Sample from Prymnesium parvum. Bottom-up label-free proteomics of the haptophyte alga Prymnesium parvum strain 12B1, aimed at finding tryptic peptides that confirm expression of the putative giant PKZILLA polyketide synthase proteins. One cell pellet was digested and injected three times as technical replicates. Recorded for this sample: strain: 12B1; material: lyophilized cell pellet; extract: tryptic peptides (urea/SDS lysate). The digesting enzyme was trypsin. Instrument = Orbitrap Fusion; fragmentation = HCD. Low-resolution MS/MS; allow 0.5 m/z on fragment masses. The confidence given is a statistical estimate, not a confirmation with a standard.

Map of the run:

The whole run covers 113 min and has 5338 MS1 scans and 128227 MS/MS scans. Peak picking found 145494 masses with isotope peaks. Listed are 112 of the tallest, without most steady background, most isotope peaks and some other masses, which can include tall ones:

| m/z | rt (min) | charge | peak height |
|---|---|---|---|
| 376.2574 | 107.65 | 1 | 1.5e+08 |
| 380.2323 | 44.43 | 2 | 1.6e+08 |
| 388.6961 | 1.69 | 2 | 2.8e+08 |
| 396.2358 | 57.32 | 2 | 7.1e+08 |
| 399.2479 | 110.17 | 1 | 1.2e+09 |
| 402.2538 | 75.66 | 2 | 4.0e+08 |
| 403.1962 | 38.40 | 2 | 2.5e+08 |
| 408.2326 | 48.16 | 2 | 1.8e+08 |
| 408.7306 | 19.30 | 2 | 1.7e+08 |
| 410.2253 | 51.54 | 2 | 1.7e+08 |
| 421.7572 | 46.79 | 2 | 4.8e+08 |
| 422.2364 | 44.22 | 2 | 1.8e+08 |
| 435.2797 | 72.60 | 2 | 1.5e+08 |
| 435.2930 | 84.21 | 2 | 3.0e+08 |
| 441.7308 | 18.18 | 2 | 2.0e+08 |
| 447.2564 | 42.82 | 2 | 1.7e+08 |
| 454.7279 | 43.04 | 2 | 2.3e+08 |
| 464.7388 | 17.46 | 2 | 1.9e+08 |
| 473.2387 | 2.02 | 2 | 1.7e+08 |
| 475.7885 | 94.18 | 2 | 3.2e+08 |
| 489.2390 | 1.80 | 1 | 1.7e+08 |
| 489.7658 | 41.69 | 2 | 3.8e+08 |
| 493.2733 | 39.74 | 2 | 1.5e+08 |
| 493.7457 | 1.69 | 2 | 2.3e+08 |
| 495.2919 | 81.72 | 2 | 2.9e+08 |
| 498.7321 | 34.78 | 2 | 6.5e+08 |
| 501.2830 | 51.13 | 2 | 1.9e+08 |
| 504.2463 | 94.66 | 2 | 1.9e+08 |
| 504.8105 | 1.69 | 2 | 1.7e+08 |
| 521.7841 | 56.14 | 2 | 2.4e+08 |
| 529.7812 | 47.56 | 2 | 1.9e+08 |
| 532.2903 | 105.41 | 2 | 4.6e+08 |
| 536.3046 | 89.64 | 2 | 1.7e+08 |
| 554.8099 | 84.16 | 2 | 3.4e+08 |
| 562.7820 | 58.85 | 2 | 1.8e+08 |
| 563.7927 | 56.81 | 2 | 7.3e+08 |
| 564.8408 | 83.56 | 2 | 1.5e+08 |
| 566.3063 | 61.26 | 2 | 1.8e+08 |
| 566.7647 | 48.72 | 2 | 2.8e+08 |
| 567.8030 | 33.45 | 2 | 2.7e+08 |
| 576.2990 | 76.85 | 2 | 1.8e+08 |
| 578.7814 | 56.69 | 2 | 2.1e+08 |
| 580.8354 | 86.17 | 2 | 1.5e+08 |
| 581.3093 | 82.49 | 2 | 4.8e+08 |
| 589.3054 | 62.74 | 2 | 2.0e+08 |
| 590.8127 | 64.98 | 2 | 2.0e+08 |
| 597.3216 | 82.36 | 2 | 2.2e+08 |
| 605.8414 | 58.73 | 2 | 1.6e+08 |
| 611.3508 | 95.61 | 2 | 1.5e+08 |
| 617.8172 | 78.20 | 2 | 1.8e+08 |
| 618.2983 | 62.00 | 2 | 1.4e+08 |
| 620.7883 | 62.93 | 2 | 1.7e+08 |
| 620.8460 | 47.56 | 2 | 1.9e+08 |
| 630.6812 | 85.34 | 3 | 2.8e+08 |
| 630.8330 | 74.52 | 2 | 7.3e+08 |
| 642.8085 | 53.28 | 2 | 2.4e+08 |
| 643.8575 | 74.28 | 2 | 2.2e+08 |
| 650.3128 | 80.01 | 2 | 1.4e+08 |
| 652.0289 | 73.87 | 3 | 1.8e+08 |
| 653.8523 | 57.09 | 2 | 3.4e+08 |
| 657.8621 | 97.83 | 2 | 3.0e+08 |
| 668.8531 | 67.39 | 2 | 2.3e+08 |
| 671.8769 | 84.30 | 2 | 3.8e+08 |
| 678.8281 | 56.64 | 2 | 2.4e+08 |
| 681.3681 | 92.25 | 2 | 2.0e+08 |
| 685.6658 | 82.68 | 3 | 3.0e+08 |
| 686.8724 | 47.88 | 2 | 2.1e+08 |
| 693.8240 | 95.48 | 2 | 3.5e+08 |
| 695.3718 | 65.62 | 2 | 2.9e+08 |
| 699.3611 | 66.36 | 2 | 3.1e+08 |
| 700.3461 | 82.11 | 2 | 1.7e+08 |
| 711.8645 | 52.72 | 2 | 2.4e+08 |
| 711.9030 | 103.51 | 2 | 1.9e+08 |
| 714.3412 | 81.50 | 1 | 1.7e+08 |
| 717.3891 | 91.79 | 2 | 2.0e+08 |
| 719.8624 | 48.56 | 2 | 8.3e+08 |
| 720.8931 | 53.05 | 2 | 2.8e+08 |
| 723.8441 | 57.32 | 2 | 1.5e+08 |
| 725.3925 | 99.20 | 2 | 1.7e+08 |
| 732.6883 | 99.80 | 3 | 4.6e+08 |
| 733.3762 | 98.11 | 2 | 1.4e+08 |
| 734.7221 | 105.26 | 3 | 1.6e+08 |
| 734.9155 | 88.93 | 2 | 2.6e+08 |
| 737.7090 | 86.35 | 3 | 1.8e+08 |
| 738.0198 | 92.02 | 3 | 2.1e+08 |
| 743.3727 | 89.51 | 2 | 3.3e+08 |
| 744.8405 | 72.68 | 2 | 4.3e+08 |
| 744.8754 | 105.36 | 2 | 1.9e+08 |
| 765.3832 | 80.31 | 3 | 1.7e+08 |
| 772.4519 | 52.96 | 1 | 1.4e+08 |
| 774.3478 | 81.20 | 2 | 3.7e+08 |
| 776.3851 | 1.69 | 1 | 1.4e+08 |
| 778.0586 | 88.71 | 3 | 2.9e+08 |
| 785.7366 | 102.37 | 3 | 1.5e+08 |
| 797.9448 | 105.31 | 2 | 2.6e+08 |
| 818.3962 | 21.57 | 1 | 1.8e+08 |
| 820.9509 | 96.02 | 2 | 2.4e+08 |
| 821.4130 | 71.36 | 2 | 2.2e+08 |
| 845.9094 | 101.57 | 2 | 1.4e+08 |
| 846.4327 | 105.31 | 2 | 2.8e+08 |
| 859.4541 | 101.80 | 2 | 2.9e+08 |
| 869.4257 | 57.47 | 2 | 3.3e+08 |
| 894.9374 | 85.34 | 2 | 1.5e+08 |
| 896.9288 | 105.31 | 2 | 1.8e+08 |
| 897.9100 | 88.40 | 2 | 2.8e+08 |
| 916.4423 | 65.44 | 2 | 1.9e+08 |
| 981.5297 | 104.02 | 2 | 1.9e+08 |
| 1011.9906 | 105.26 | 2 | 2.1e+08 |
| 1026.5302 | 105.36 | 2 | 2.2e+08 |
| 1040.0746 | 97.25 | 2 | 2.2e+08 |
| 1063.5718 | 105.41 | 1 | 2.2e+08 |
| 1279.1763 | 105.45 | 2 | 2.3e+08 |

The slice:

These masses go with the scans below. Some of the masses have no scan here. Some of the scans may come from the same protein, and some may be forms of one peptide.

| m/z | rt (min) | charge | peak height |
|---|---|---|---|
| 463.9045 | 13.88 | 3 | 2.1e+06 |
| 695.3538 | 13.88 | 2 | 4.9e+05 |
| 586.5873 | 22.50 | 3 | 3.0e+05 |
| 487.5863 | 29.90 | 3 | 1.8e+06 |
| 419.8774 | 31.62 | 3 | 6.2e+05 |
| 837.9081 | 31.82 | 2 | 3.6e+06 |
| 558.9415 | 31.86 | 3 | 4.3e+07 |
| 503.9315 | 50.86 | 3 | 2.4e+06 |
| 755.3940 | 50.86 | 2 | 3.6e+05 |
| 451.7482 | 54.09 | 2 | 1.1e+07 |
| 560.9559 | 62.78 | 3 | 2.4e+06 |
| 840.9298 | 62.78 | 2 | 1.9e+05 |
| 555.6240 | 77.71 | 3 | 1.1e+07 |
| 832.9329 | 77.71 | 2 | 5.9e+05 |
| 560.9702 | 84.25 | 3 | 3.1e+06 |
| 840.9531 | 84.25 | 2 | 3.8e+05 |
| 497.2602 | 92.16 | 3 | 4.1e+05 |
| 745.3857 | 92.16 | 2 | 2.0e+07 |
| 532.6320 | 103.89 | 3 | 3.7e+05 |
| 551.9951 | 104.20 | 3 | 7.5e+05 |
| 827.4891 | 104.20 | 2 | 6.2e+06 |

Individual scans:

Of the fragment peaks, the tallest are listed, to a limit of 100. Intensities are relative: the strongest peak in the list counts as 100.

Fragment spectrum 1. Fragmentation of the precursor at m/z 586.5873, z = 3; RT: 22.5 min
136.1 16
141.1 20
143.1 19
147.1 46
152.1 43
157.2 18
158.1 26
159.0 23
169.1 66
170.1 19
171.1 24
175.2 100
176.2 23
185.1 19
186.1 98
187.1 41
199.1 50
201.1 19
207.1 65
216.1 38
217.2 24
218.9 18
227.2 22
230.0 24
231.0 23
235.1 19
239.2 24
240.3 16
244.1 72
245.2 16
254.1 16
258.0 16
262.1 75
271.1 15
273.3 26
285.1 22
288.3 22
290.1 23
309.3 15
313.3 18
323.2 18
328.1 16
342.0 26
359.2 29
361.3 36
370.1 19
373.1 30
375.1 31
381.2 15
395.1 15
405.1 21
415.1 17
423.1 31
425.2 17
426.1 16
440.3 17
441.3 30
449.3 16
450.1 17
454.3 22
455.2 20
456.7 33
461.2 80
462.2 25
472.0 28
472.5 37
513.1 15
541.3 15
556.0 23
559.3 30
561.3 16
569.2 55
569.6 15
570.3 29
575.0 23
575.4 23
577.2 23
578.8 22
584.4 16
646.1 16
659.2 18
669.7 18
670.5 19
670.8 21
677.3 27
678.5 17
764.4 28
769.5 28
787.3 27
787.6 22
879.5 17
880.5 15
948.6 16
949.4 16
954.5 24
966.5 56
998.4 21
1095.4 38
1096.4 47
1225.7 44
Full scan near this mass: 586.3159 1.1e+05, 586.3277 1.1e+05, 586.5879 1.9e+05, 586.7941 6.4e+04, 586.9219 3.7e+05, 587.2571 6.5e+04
Best candidate: GQSFNEESDSTDSAKR [99%]
Protein: PDZ domain-containing protein (AB1Y20_012780, A0AB34IKC4)
Identified fragments:
y1 175.2
b2 186.1
y4 461.2
y9 966.5
y2++ 152.1
y10 1095.4
y5-NH3 559.3
y7 764.4
y6 677.3
a2 or y1-NH3 158.1
y4 iso1 462.2
y12++ 669.7
y8++ or b8++ 440.3
b10++ 541.3

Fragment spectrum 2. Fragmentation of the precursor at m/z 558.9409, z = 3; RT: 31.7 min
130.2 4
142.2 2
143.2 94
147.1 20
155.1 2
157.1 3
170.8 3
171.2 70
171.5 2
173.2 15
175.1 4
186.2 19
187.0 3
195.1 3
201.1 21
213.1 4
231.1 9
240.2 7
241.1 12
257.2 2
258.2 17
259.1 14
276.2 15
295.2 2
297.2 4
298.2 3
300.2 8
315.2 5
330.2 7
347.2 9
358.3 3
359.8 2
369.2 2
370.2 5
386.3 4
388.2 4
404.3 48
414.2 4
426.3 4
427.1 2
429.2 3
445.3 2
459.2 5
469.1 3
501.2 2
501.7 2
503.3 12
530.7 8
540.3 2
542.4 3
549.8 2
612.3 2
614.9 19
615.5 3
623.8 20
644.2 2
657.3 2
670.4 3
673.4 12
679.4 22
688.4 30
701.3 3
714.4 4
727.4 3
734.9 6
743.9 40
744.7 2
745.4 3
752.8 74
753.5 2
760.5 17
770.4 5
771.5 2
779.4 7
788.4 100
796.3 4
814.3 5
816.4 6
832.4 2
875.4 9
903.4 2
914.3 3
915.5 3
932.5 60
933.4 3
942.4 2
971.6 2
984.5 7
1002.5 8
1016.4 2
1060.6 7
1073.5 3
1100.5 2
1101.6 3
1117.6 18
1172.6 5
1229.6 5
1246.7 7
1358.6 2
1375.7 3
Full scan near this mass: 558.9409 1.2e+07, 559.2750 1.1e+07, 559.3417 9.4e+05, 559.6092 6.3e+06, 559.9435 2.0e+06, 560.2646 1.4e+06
Best candidate: VAEEEGKGDSLGVGAEK [99%]
Protein: Small ribosomal subunit protein eS1 (AB1Y20_008454, A0AB34IT31)
Identified fragments:
y16++ 788.4
a2 143.2
y15++ 752.8
b2 171.2
y10 932.5
y4 404.3
y15-H2O++ 743.9
y14++ 688.4
y14-H2O++ 679.4
y13++ 623.8
y1 147.1
y13-H2O++ 614.9
y12 1117.6
y8 760.5
y2-H2O 258.2
y2 276.2
y5 503.3
y7 673.4
y9 875.4
y3 347.2
b3 300.2
b10 1002.5
b10-H2O 984.5
y11 1060.6
y3-NH3 330.2
y13 1246.7
b12 1172.6
y4-H2O 386.3
y10 iso1 933.4
b4 429.2
y14 1375.7
b9 915.5
y6-H2O 542.4
b10++ 501.7
b5-H2O 540.3

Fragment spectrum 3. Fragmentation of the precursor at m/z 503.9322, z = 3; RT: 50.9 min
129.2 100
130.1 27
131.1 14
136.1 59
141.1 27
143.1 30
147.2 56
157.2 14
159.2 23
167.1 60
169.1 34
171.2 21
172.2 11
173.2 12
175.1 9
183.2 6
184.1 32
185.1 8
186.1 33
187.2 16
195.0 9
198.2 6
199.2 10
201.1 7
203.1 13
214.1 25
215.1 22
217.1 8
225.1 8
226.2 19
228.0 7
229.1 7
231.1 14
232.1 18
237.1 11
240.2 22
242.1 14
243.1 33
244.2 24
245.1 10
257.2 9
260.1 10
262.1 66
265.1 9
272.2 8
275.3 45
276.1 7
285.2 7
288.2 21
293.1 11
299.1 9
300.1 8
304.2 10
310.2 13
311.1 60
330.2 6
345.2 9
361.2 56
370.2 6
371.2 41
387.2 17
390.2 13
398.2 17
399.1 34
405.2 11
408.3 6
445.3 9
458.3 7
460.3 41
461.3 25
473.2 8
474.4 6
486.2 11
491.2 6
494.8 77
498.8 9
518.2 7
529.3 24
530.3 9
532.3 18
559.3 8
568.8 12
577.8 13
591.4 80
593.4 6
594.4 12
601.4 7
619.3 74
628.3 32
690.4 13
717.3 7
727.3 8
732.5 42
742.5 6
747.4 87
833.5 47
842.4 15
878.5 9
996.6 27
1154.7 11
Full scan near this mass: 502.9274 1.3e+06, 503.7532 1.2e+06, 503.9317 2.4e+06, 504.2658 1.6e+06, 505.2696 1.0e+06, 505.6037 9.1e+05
Best candidate: ANGLGTYTLSAADKK [99%]
Protein: Uncharacterized protein (AB1Y20_015426, A0AB34JYC4)
Identified fragments:
y1-H2O 129.2
y6 619.3
imm Y 136.1
y1 147.2
y8 833.5
y2 275.3
y7 732.5
b2-NH3 169.1
b3 243.1
b2 186.1
y9 996.6
y4 461.3
y5 532.3
y11++ 577.8
y3 390.2
y6++ 310.2
y11 1154.7
y9++ 498.8
b3-H2O 225.1
y6-H2O 601.4
b7-H2O++ 330.2
y8-H2O++ 408.3

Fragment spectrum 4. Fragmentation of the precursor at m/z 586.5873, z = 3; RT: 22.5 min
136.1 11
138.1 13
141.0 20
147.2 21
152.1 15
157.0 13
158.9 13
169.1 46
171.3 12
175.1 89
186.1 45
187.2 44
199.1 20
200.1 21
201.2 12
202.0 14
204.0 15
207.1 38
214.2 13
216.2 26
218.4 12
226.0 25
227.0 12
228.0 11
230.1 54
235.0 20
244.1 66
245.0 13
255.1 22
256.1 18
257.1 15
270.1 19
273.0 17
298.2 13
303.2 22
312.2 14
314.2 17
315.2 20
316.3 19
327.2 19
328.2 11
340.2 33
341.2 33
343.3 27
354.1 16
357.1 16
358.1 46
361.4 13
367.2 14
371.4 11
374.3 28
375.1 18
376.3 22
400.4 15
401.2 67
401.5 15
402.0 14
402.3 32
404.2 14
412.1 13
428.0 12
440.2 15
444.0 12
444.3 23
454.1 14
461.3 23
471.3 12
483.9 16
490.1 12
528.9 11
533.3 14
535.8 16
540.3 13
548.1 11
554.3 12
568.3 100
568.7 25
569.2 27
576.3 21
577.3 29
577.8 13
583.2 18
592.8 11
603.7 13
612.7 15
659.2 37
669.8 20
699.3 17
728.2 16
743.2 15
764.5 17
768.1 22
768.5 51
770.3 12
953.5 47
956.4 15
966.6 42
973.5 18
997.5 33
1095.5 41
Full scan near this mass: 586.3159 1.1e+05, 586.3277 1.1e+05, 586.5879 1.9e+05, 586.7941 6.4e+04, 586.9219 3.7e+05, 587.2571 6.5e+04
The same precursor as scan 1 and at about the same time. The peaks in common include that scan's b2, y1, y4, y7, y9, y10 and y12++.
Best candidate: GQSFNEESDSTDSAKR [99%]
Protein: PDZ domain-containing protein (AB1Y20_012780, A0AB34IKC4)
Identified fragments:
y1 175.1
b2-NH3 169.1
b2 186.1
y9 966.6
y10 1095.5
y3 374.3
y4 461.3
y2 303.2
y5 576.3
y12++ 669.8
y7 764.5
y9++ 483.9
b8++ or y8++ 440.2
y11++ 612.7

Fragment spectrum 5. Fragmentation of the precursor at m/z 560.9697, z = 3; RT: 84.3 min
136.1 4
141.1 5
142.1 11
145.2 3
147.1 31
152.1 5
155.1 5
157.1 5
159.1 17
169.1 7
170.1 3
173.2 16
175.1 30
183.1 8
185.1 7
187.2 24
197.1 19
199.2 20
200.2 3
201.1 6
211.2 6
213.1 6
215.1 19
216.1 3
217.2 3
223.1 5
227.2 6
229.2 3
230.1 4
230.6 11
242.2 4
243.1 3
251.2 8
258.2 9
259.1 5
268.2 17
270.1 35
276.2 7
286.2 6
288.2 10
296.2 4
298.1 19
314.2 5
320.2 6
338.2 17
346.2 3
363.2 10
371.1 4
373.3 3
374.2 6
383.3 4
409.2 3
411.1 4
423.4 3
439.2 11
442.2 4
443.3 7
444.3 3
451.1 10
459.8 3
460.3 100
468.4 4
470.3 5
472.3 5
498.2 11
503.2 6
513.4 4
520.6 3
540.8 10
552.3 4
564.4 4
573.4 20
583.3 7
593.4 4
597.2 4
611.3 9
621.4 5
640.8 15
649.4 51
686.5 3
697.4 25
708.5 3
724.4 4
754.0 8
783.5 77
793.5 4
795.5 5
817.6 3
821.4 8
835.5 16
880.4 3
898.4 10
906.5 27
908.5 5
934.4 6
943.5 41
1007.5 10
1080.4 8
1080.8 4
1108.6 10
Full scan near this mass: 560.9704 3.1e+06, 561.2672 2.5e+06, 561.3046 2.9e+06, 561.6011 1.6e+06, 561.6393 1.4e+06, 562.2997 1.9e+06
Best candidate: SSIISLHC(+57.02)PLLPSTR [99%]
Protein: D-lactate dehydrogenase (AB1Y20_007497, A0AB34IZ01)
Identified fragments:
y4 460.3
y7 783.5
y8 943.5
b3-H2O 270.1
a2 147.1
y1 or b2 175.1
y12++ 697.4
y5 573.4
y11++ 640.8
b9++ 498.2
y4++ 230.6
b3 288.2
b8 898.4
y9++ 540.8
b10 1108.6
y3 363.2
b11++ 611.3
y2-H2O 258.2
y2 276.2
y4-NH3 443.3
y8++ 472.3
b5-H2O 470.3
y6 686.5
y3-NH3 346.2
b8-H2O 880.4
y4-NH3 iso1 444.3

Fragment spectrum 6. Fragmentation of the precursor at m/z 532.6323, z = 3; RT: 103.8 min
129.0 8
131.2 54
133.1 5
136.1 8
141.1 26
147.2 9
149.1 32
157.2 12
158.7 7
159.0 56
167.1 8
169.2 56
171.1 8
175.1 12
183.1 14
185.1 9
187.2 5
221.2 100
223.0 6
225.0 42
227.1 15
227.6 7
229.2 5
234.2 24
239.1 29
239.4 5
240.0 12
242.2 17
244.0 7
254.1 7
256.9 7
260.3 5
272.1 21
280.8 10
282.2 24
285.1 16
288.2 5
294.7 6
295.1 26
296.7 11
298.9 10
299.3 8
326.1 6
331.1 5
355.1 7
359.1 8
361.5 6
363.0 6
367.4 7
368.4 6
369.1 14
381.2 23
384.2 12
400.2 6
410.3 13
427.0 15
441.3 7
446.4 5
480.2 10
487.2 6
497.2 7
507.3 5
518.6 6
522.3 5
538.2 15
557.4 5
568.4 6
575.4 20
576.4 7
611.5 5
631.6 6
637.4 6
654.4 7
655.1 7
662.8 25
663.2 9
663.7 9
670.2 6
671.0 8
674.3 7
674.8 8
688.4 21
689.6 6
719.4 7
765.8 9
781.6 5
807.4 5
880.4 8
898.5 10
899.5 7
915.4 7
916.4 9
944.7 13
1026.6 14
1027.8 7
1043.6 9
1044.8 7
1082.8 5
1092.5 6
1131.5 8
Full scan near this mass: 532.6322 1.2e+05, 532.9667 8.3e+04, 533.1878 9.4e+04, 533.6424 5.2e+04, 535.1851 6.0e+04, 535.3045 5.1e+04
Best candidate: SALPALQQVLGHFSK [99%]
Protein: PDZ domain-containing protein (AB1Y20_012780, A0AB34IKC4)
Identified fragments:
b2 159.0
a2 131.2
b2-H2O 141.1
y12++ 662.8
y2 234.2
y3 381.2
b3 272.1
y6 688.4
y5 575.4
b4 369.1
y13+++ 480.2
y8-NH3 898.5
y1 147.2
y9 1043.6
y5 iso1 576.4
y9 iso1 1044.8
y13++ 719.4
y8 915.4
y8-NH3 iso1 899.5
y6 iso1 689.6
y9++ 522.3

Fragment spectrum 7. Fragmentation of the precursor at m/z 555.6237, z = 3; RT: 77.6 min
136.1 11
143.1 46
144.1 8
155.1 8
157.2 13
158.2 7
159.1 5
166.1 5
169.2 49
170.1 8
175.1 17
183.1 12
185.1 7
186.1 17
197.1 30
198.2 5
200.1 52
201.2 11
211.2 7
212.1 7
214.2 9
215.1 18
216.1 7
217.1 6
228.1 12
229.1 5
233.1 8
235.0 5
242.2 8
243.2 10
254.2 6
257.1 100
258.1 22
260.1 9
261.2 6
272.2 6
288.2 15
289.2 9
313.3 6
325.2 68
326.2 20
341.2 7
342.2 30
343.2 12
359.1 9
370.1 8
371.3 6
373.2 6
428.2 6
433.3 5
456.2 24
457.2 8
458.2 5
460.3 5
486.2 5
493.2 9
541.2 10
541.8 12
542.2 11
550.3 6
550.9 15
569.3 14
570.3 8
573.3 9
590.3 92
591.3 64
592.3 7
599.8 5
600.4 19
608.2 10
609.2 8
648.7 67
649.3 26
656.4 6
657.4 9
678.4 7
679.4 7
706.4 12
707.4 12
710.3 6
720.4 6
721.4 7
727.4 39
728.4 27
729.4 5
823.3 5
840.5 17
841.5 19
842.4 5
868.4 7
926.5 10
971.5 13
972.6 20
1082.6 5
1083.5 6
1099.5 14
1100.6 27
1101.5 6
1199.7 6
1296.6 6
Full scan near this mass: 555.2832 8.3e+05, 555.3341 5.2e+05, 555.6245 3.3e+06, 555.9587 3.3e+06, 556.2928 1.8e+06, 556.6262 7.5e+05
Best candidate: AANIPVQMLHPGFNR [99%]
Protein: Protochlorophyllide reductase (AB1Y20_011385, A0AB34IQG2)
Identified fragments:
b3 257.1
y5 590.3
y11++ 648.7
b2 143.1
y6 727.4
a4 342.2
y1 175.1
y7 840.5
y9 1099.5
y8 971.5
y1-H2O 157.2
y2 289.2
y5-NH3 573.3
y4 493.2
b4 370.1
y2-NH3 272.2
y9++ 550.3
y9-NH3 1082.6
y8++ 486.2
y10++ 599.8

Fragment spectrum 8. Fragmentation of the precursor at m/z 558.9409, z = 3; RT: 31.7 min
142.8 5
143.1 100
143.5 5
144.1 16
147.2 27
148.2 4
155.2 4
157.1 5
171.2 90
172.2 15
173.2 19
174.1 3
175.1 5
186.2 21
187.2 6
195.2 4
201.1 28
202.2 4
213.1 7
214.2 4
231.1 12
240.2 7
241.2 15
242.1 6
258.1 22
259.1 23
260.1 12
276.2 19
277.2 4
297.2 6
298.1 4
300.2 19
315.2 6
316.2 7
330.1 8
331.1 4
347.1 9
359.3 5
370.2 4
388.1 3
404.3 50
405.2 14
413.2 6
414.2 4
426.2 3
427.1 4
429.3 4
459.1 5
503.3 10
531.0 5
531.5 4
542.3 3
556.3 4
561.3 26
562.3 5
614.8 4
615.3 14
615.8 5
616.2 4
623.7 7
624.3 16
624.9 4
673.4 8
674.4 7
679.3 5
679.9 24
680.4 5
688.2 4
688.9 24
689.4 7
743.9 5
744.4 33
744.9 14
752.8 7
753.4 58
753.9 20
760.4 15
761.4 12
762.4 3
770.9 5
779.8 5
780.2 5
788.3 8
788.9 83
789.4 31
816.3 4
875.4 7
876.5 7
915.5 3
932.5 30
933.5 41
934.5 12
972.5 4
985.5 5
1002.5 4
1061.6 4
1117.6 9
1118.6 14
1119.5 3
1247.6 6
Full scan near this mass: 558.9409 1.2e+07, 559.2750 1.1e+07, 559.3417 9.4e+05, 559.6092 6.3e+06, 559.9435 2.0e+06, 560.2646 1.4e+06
The same precursor as scan 2 and at about the same time. Recurring here: that scan's y4, y5, y7, y8, y9, y10, y12 and y16++.
Best candidate: VAEEEGKGDSLGVGAEK [99%]
Protein: Small ribosomal subunit protein eS1 (AB1Y20_008454, A0AB34IT31)
Identified fragments:
a2 143.1
b2 171.2
y16++ 788.9
y4 404.3
y10 932.5
y1 147.2
y2-NH3 259.1
y2-H2O 258.1
y2 276.2
b3 300.2
y8 760.4
y4 iso1 405.2
b6 615.3
y5 503.3
y3 347.1
y12 1117.6
y7 673.4
y3-NH3 330.1
y9 875.4
y11++ 531.0
b10 1002.5
y6-H2O 542.3

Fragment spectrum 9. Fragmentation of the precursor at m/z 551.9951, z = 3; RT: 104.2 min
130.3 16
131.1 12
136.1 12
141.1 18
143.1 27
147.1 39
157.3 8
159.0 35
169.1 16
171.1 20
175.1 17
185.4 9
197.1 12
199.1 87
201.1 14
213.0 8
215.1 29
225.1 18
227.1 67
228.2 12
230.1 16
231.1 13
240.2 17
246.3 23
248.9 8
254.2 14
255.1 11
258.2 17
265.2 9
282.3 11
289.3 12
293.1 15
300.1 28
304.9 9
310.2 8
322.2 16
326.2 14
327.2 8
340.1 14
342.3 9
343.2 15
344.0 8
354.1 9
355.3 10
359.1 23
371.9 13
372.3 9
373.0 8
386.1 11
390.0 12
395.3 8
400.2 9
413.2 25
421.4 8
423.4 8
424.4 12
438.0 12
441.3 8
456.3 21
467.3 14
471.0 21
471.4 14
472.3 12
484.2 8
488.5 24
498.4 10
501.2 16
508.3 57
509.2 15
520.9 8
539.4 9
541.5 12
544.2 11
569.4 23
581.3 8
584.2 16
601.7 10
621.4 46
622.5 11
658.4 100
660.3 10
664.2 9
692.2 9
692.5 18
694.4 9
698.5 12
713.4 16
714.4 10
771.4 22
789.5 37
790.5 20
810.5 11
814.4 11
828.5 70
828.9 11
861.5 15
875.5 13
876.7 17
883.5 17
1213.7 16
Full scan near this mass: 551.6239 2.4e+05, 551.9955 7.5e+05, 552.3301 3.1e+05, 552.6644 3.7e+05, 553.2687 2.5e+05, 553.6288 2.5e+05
Best candidate: ILITGAEQGLGLELVK [99%]
Protein: Protochlorophyllide reductase (AB1Y20_011385, A0AB34IQG2)
Identified fragments:
y6 658.4
a2 199.1
y8 828.5
b2 227.1
y1 147.1
y4 488.5
y2 246.3
b6 569.4
y3 359.1
y7 771.4
b9 883.5
y12 1213.7
b7 698.5
b5 498.4
b4 441.3

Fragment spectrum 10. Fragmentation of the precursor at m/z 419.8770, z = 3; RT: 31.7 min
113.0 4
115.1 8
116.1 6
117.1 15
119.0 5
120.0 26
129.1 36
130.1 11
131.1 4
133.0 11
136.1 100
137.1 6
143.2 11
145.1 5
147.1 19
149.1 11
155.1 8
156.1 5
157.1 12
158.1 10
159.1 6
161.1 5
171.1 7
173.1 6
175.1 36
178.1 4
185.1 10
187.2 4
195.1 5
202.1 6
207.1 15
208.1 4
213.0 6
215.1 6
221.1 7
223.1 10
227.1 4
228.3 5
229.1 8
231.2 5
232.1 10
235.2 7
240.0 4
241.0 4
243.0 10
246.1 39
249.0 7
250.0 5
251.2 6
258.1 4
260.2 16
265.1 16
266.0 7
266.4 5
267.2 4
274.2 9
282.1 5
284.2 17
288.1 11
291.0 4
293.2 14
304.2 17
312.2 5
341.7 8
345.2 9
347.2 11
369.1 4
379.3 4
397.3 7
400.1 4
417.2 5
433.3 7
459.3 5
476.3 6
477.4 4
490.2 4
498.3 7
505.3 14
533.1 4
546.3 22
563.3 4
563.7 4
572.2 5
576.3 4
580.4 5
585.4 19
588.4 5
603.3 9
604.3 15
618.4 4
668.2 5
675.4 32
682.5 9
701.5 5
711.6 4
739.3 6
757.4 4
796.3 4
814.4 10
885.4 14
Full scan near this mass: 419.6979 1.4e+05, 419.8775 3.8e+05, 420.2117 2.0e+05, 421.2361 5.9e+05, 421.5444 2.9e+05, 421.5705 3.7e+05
Best candidate: VC(+57.02)IAGGDSTLHK [99%]
Protein: Uncharacterized protein (AB1Y20_008446, A0AB34IQI5)
Identified fragments:
y1-H2O 129.1
y1 147.1
y5 585.4
y2 284.2
b2 260.2
y9 885.4
y5++ 293.2
y8 814.4
a2 232.1
a3 345.2
y4 498.3
y3 397.3
y7 757.4

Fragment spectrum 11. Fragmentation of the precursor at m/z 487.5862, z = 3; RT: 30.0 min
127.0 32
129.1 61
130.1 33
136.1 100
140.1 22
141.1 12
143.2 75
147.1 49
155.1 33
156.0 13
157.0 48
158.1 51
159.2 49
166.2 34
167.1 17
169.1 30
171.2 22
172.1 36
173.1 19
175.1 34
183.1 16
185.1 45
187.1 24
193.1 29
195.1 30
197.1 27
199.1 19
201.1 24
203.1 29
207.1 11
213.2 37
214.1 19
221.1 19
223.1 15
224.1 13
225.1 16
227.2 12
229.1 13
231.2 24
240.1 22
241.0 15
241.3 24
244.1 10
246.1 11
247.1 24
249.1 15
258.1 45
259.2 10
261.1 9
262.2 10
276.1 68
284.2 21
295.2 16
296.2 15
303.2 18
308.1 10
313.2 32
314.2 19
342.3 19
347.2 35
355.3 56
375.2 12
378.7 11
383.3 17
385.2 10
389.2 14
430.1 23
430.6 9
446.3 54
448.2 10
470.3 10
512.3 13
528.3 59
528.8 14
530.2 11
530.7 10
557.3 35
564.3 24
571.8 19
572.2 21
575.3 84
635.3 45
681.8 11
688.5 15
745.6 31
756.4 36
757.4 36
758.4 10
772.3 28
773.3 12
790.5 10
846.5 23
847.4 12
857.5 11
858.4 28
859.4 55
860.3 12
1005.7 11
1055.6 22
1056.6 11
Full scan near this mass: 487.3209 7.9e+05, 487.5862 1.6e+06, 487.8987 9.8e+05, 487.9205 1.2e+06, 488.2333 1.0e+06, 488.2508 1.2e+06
Best candidate: unidentified

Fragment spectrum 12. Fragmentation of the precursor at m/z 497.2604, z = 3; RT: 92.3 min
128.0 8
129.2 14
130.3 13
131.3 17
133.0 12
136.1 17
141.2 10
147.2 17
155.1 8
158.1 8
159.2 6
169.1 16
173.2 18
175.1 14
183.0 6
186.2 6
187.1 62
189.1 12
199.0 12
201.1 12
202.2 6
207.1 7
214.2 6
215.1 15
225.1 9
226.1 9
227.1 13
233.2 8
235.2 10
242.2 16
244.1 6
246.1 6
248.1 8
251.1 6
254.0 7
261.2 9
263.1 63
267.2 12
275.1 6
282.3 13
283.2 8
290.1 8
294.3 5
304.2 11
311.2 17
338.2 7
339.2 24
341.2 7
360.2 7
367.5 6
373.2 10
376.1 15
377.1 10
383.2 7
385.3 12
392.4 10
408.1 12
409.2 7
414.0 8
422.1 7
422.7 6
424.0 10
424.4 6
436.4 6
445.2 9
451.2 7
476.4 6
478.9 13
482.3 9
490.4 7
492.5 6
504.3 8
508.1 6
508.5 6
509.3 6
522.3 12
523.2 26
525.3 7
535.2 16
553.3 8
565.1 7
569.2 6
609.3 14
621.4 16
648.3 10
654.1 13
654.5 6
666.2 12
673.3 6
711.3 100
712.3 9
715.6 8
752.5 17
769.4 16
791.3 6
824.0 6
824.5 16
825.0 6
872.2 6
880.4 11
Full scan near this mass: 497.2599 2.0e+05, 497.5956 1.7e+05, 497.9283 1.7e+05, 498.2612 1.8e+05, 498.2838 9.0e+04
Best candidate: TIIGPALIGMDC(+57.02)TK [99%]
Protein: phosphopyruvate hydratase (AB1Y20_011702, A0AB34IJ96)
Identified fragments:
y6 711.3
a2 187.1
y4 523.2
y1 147.2
y7 824.5
b2 215.1
y1-H2O 129.2
y3 408.1
b4 385.3
b5 482.3
y6 iso1 712.3
y10++ or b6 553.3
y2 248.1

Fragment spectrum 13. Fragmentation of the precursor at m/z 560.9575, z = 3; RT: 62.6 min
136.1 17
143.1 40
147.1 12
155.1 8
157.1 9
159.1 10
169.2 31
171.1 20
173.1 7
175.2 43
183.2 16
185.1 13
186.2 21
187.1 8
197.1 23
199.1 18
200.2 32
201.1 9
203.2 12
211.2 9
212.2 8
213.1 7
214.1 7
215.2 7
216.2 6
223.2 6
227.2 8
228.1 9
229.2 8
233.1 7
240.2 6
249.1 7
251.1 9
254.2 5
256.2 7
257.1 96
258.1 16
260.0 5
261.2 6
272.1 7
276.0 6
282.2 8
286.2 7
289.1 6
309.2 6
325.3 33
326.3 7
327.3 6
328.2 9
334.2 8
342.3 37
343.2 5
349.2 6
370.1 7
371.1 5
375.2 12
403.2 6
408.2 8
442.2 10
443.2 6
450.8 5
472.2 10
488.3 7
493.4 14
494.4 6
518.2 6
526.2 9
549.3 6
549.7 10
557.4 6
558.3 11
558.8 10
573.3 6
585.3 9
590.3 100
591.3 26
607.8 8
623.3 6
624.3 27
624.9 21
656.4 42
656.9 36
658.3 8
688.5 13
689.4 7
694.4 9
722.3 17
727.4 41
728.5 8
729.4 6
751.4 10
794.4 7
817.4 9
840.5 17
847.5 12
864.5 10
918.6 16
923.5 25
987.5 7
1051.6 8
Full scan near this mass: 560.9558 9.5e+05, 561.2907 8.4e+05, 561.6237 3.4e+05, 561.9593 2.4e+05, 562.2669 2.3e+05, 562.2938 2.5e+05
Against scan 7, the neutral mass is about 16.00 Da heavier. Recurring here: scan 7's b3, b4, y1, y2, y4, y5, y6 and y7. Moved by the same mass, divided by the ion's charge: scan 7's y8 to 987.5, y9++ to 558.3, y10++ to 607.8, y11++ to 656.4.
Best candidate: AANIPVQM(+15.99)LHPGFNR [99%]
Protein: Protochlorophyllide reductase (AB1Y20_011385, A0AB34IQG2)
Identified fragments:
y5 590.3
b3 257.1
y1 175.2
y11++ 656.4
y6 727.4
b2 143.1
a4 342.3
y5 iso1 591.3
y7 840.5
y4 493.4
y9++ 558.3
b7 694.4
y10++ 607.8
y6 iso1 728.5
b4 370.1
y2-NH3 272.1
y8 987.5
y5-NH3 573.3
y2 289.1

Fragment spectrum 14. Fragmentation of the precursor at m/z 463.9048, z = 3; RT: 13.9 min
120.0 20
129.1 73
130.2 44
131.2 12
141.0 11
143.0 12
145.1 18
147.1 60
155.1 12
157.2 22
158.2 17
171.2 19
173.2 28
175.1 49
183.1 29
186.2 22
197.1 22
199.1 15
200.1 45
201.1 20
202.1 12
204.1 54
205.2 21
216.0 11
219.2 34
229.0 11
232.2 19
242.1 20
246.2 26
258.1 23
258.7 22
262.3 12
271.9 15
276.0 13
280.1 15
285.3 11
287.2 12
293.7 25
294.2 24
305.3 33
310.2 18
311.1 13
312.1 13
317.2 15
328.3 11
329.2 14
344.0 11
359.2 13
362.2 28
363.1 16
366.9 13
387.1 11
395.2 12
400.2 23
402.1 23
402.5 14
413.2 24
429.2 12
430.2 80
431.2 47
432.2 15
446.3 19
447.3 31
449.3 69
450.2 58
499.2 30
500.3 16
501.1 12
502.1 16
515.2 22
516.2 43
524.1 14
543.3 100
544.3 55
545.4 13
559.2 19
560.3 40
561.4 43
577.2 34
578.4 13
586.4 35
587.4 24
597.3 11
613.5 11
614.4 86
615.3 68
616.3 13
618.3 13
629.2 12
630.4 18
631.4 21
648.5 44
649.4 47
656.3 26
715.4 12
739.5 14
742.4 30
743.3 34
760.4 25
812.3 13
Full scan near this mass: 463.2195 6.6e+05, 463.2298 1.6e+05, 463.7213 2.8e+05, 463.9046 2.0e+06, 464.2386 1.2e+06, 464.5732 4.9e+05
Best candidate: GRDTIAQAQSGTGK [99%]
Protein: RNA helicase (AB1Y20_001007, A0AB34K721)
Identified fragments:
b5 or b11++ 543.3
b6 614.4
b4 430.2
y1-H2O 129.1
y5 449.3
y1 147.1
y2 204.1
y7 648.5
y6 577.2
y3 305.3
b7 742.4
y4 362.2
a2 or y2-H2O 186.2
b3 329.2
y6 iso1 578.4

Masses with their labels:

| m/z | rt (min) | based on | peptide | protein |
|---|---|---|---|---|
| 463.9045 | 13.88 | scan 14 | GRDTIAQAQSGTGK | RNA helicase (A0AB34K721) |
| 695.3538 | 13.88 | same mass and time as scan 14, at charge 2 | GRDTIAQAQSGTGK | RNA helicase (A0AB34K721) |
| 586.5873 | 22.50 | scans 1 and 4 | GQSFNEESDSTDSAKR | PDZ domain-containing protein (A0AB34IKC4) |
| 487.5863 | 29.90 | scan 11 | unlabelled | - |
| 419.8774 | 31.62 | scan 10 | VC(+57.02)IAGGDSTLHK | Uncharacterized protein (A0AB34IQI5) |
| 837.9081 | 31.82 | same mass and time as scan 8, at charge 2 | VAEEEGKGDSLGVGAEK | Small ribosomal subunit protein eS1 (A0AB34IT31) |
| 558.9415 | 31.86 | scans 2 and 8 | VAEEEGKGDSLGVGAEK | Small ribosomal subunit protein eS1 (A0AB34IT31) |
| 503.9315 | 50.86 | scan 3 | ANGLGTYTLSAADKK | Uncharacterized protein (A0AB34JYC4) |
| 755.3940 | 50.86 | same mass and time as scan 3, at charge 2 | ANGLGTYTLSAADKK | Uncharacterized protein (A0AB34JYC4) |
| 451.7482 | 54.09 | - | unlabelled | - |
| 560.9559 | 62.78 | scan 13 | AANIPVQM(+15.99)LHPGFNR | Protochlorophyllide reductase (A0AB34IQG2) |
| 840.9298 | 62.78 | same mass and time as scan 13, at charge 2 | AANIPVQM(+15.99)LHPGFNR | Protochlorophyllide reductase (A0AB34IQG2) |
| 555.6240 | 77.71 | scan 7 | AANIPVQMLHPGFNR | Protochlorophyllide reductase (A0AB34IQG2) |
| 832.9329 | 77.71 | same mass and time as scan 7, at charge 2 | AANIPVQMLHPGFNR | Protochlorophyllide reductase (A0AB34IQG2) |
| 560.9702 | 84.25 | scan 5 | SSIISLHC(+57.02)PLLPSTR | D-lactate dehydrogenase (A0AB34IZ01) |
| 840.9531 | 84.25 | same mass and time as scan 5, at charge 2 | SSIISLHC(+57.02)PLLPSTR | D-lactate dehydrogenase (A0AB34IZ01) |
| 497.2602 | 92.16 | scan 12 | TIIGPALIGMDC(+57.02)TK | phosphopyruvate hydratase (A0AB34IJ96) |
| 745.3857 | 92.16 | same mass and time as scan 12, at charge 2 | TIIGPALIGMDC(+57.02)TK | phosphopyruvate hydratase (A0AB34IJ96) |
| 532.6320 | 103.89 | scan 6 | SALPALQQVLGHFSK | PDZ domain-containing protein (A0AB34IKC4) |
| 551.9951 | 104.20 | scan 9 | ILITGAEQGLGLELVK | Protochlorophyllide reductase (A0AB34IQG2) |
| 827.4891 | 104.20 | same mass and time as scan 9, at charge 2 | ILITGAEQGLGLELVK | Protochlorophyllide reductase (A0AB34IQG2) |

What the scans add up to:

- Scans 1, 4 and 6: 2 peptides of PDZ domain-containing protein (AB1Y20_012780, A0AB34IKC4). These scans cover residues 35-50 and 1507-1521 of its 1521 residues.
- Scans 7, 9 and 13: 2 peptides of Protochlorophyllide reductase (AB1Y20_011385, A0AB34IQG2). These scans cover residues 49-64 and 235-249 of its 301 residues.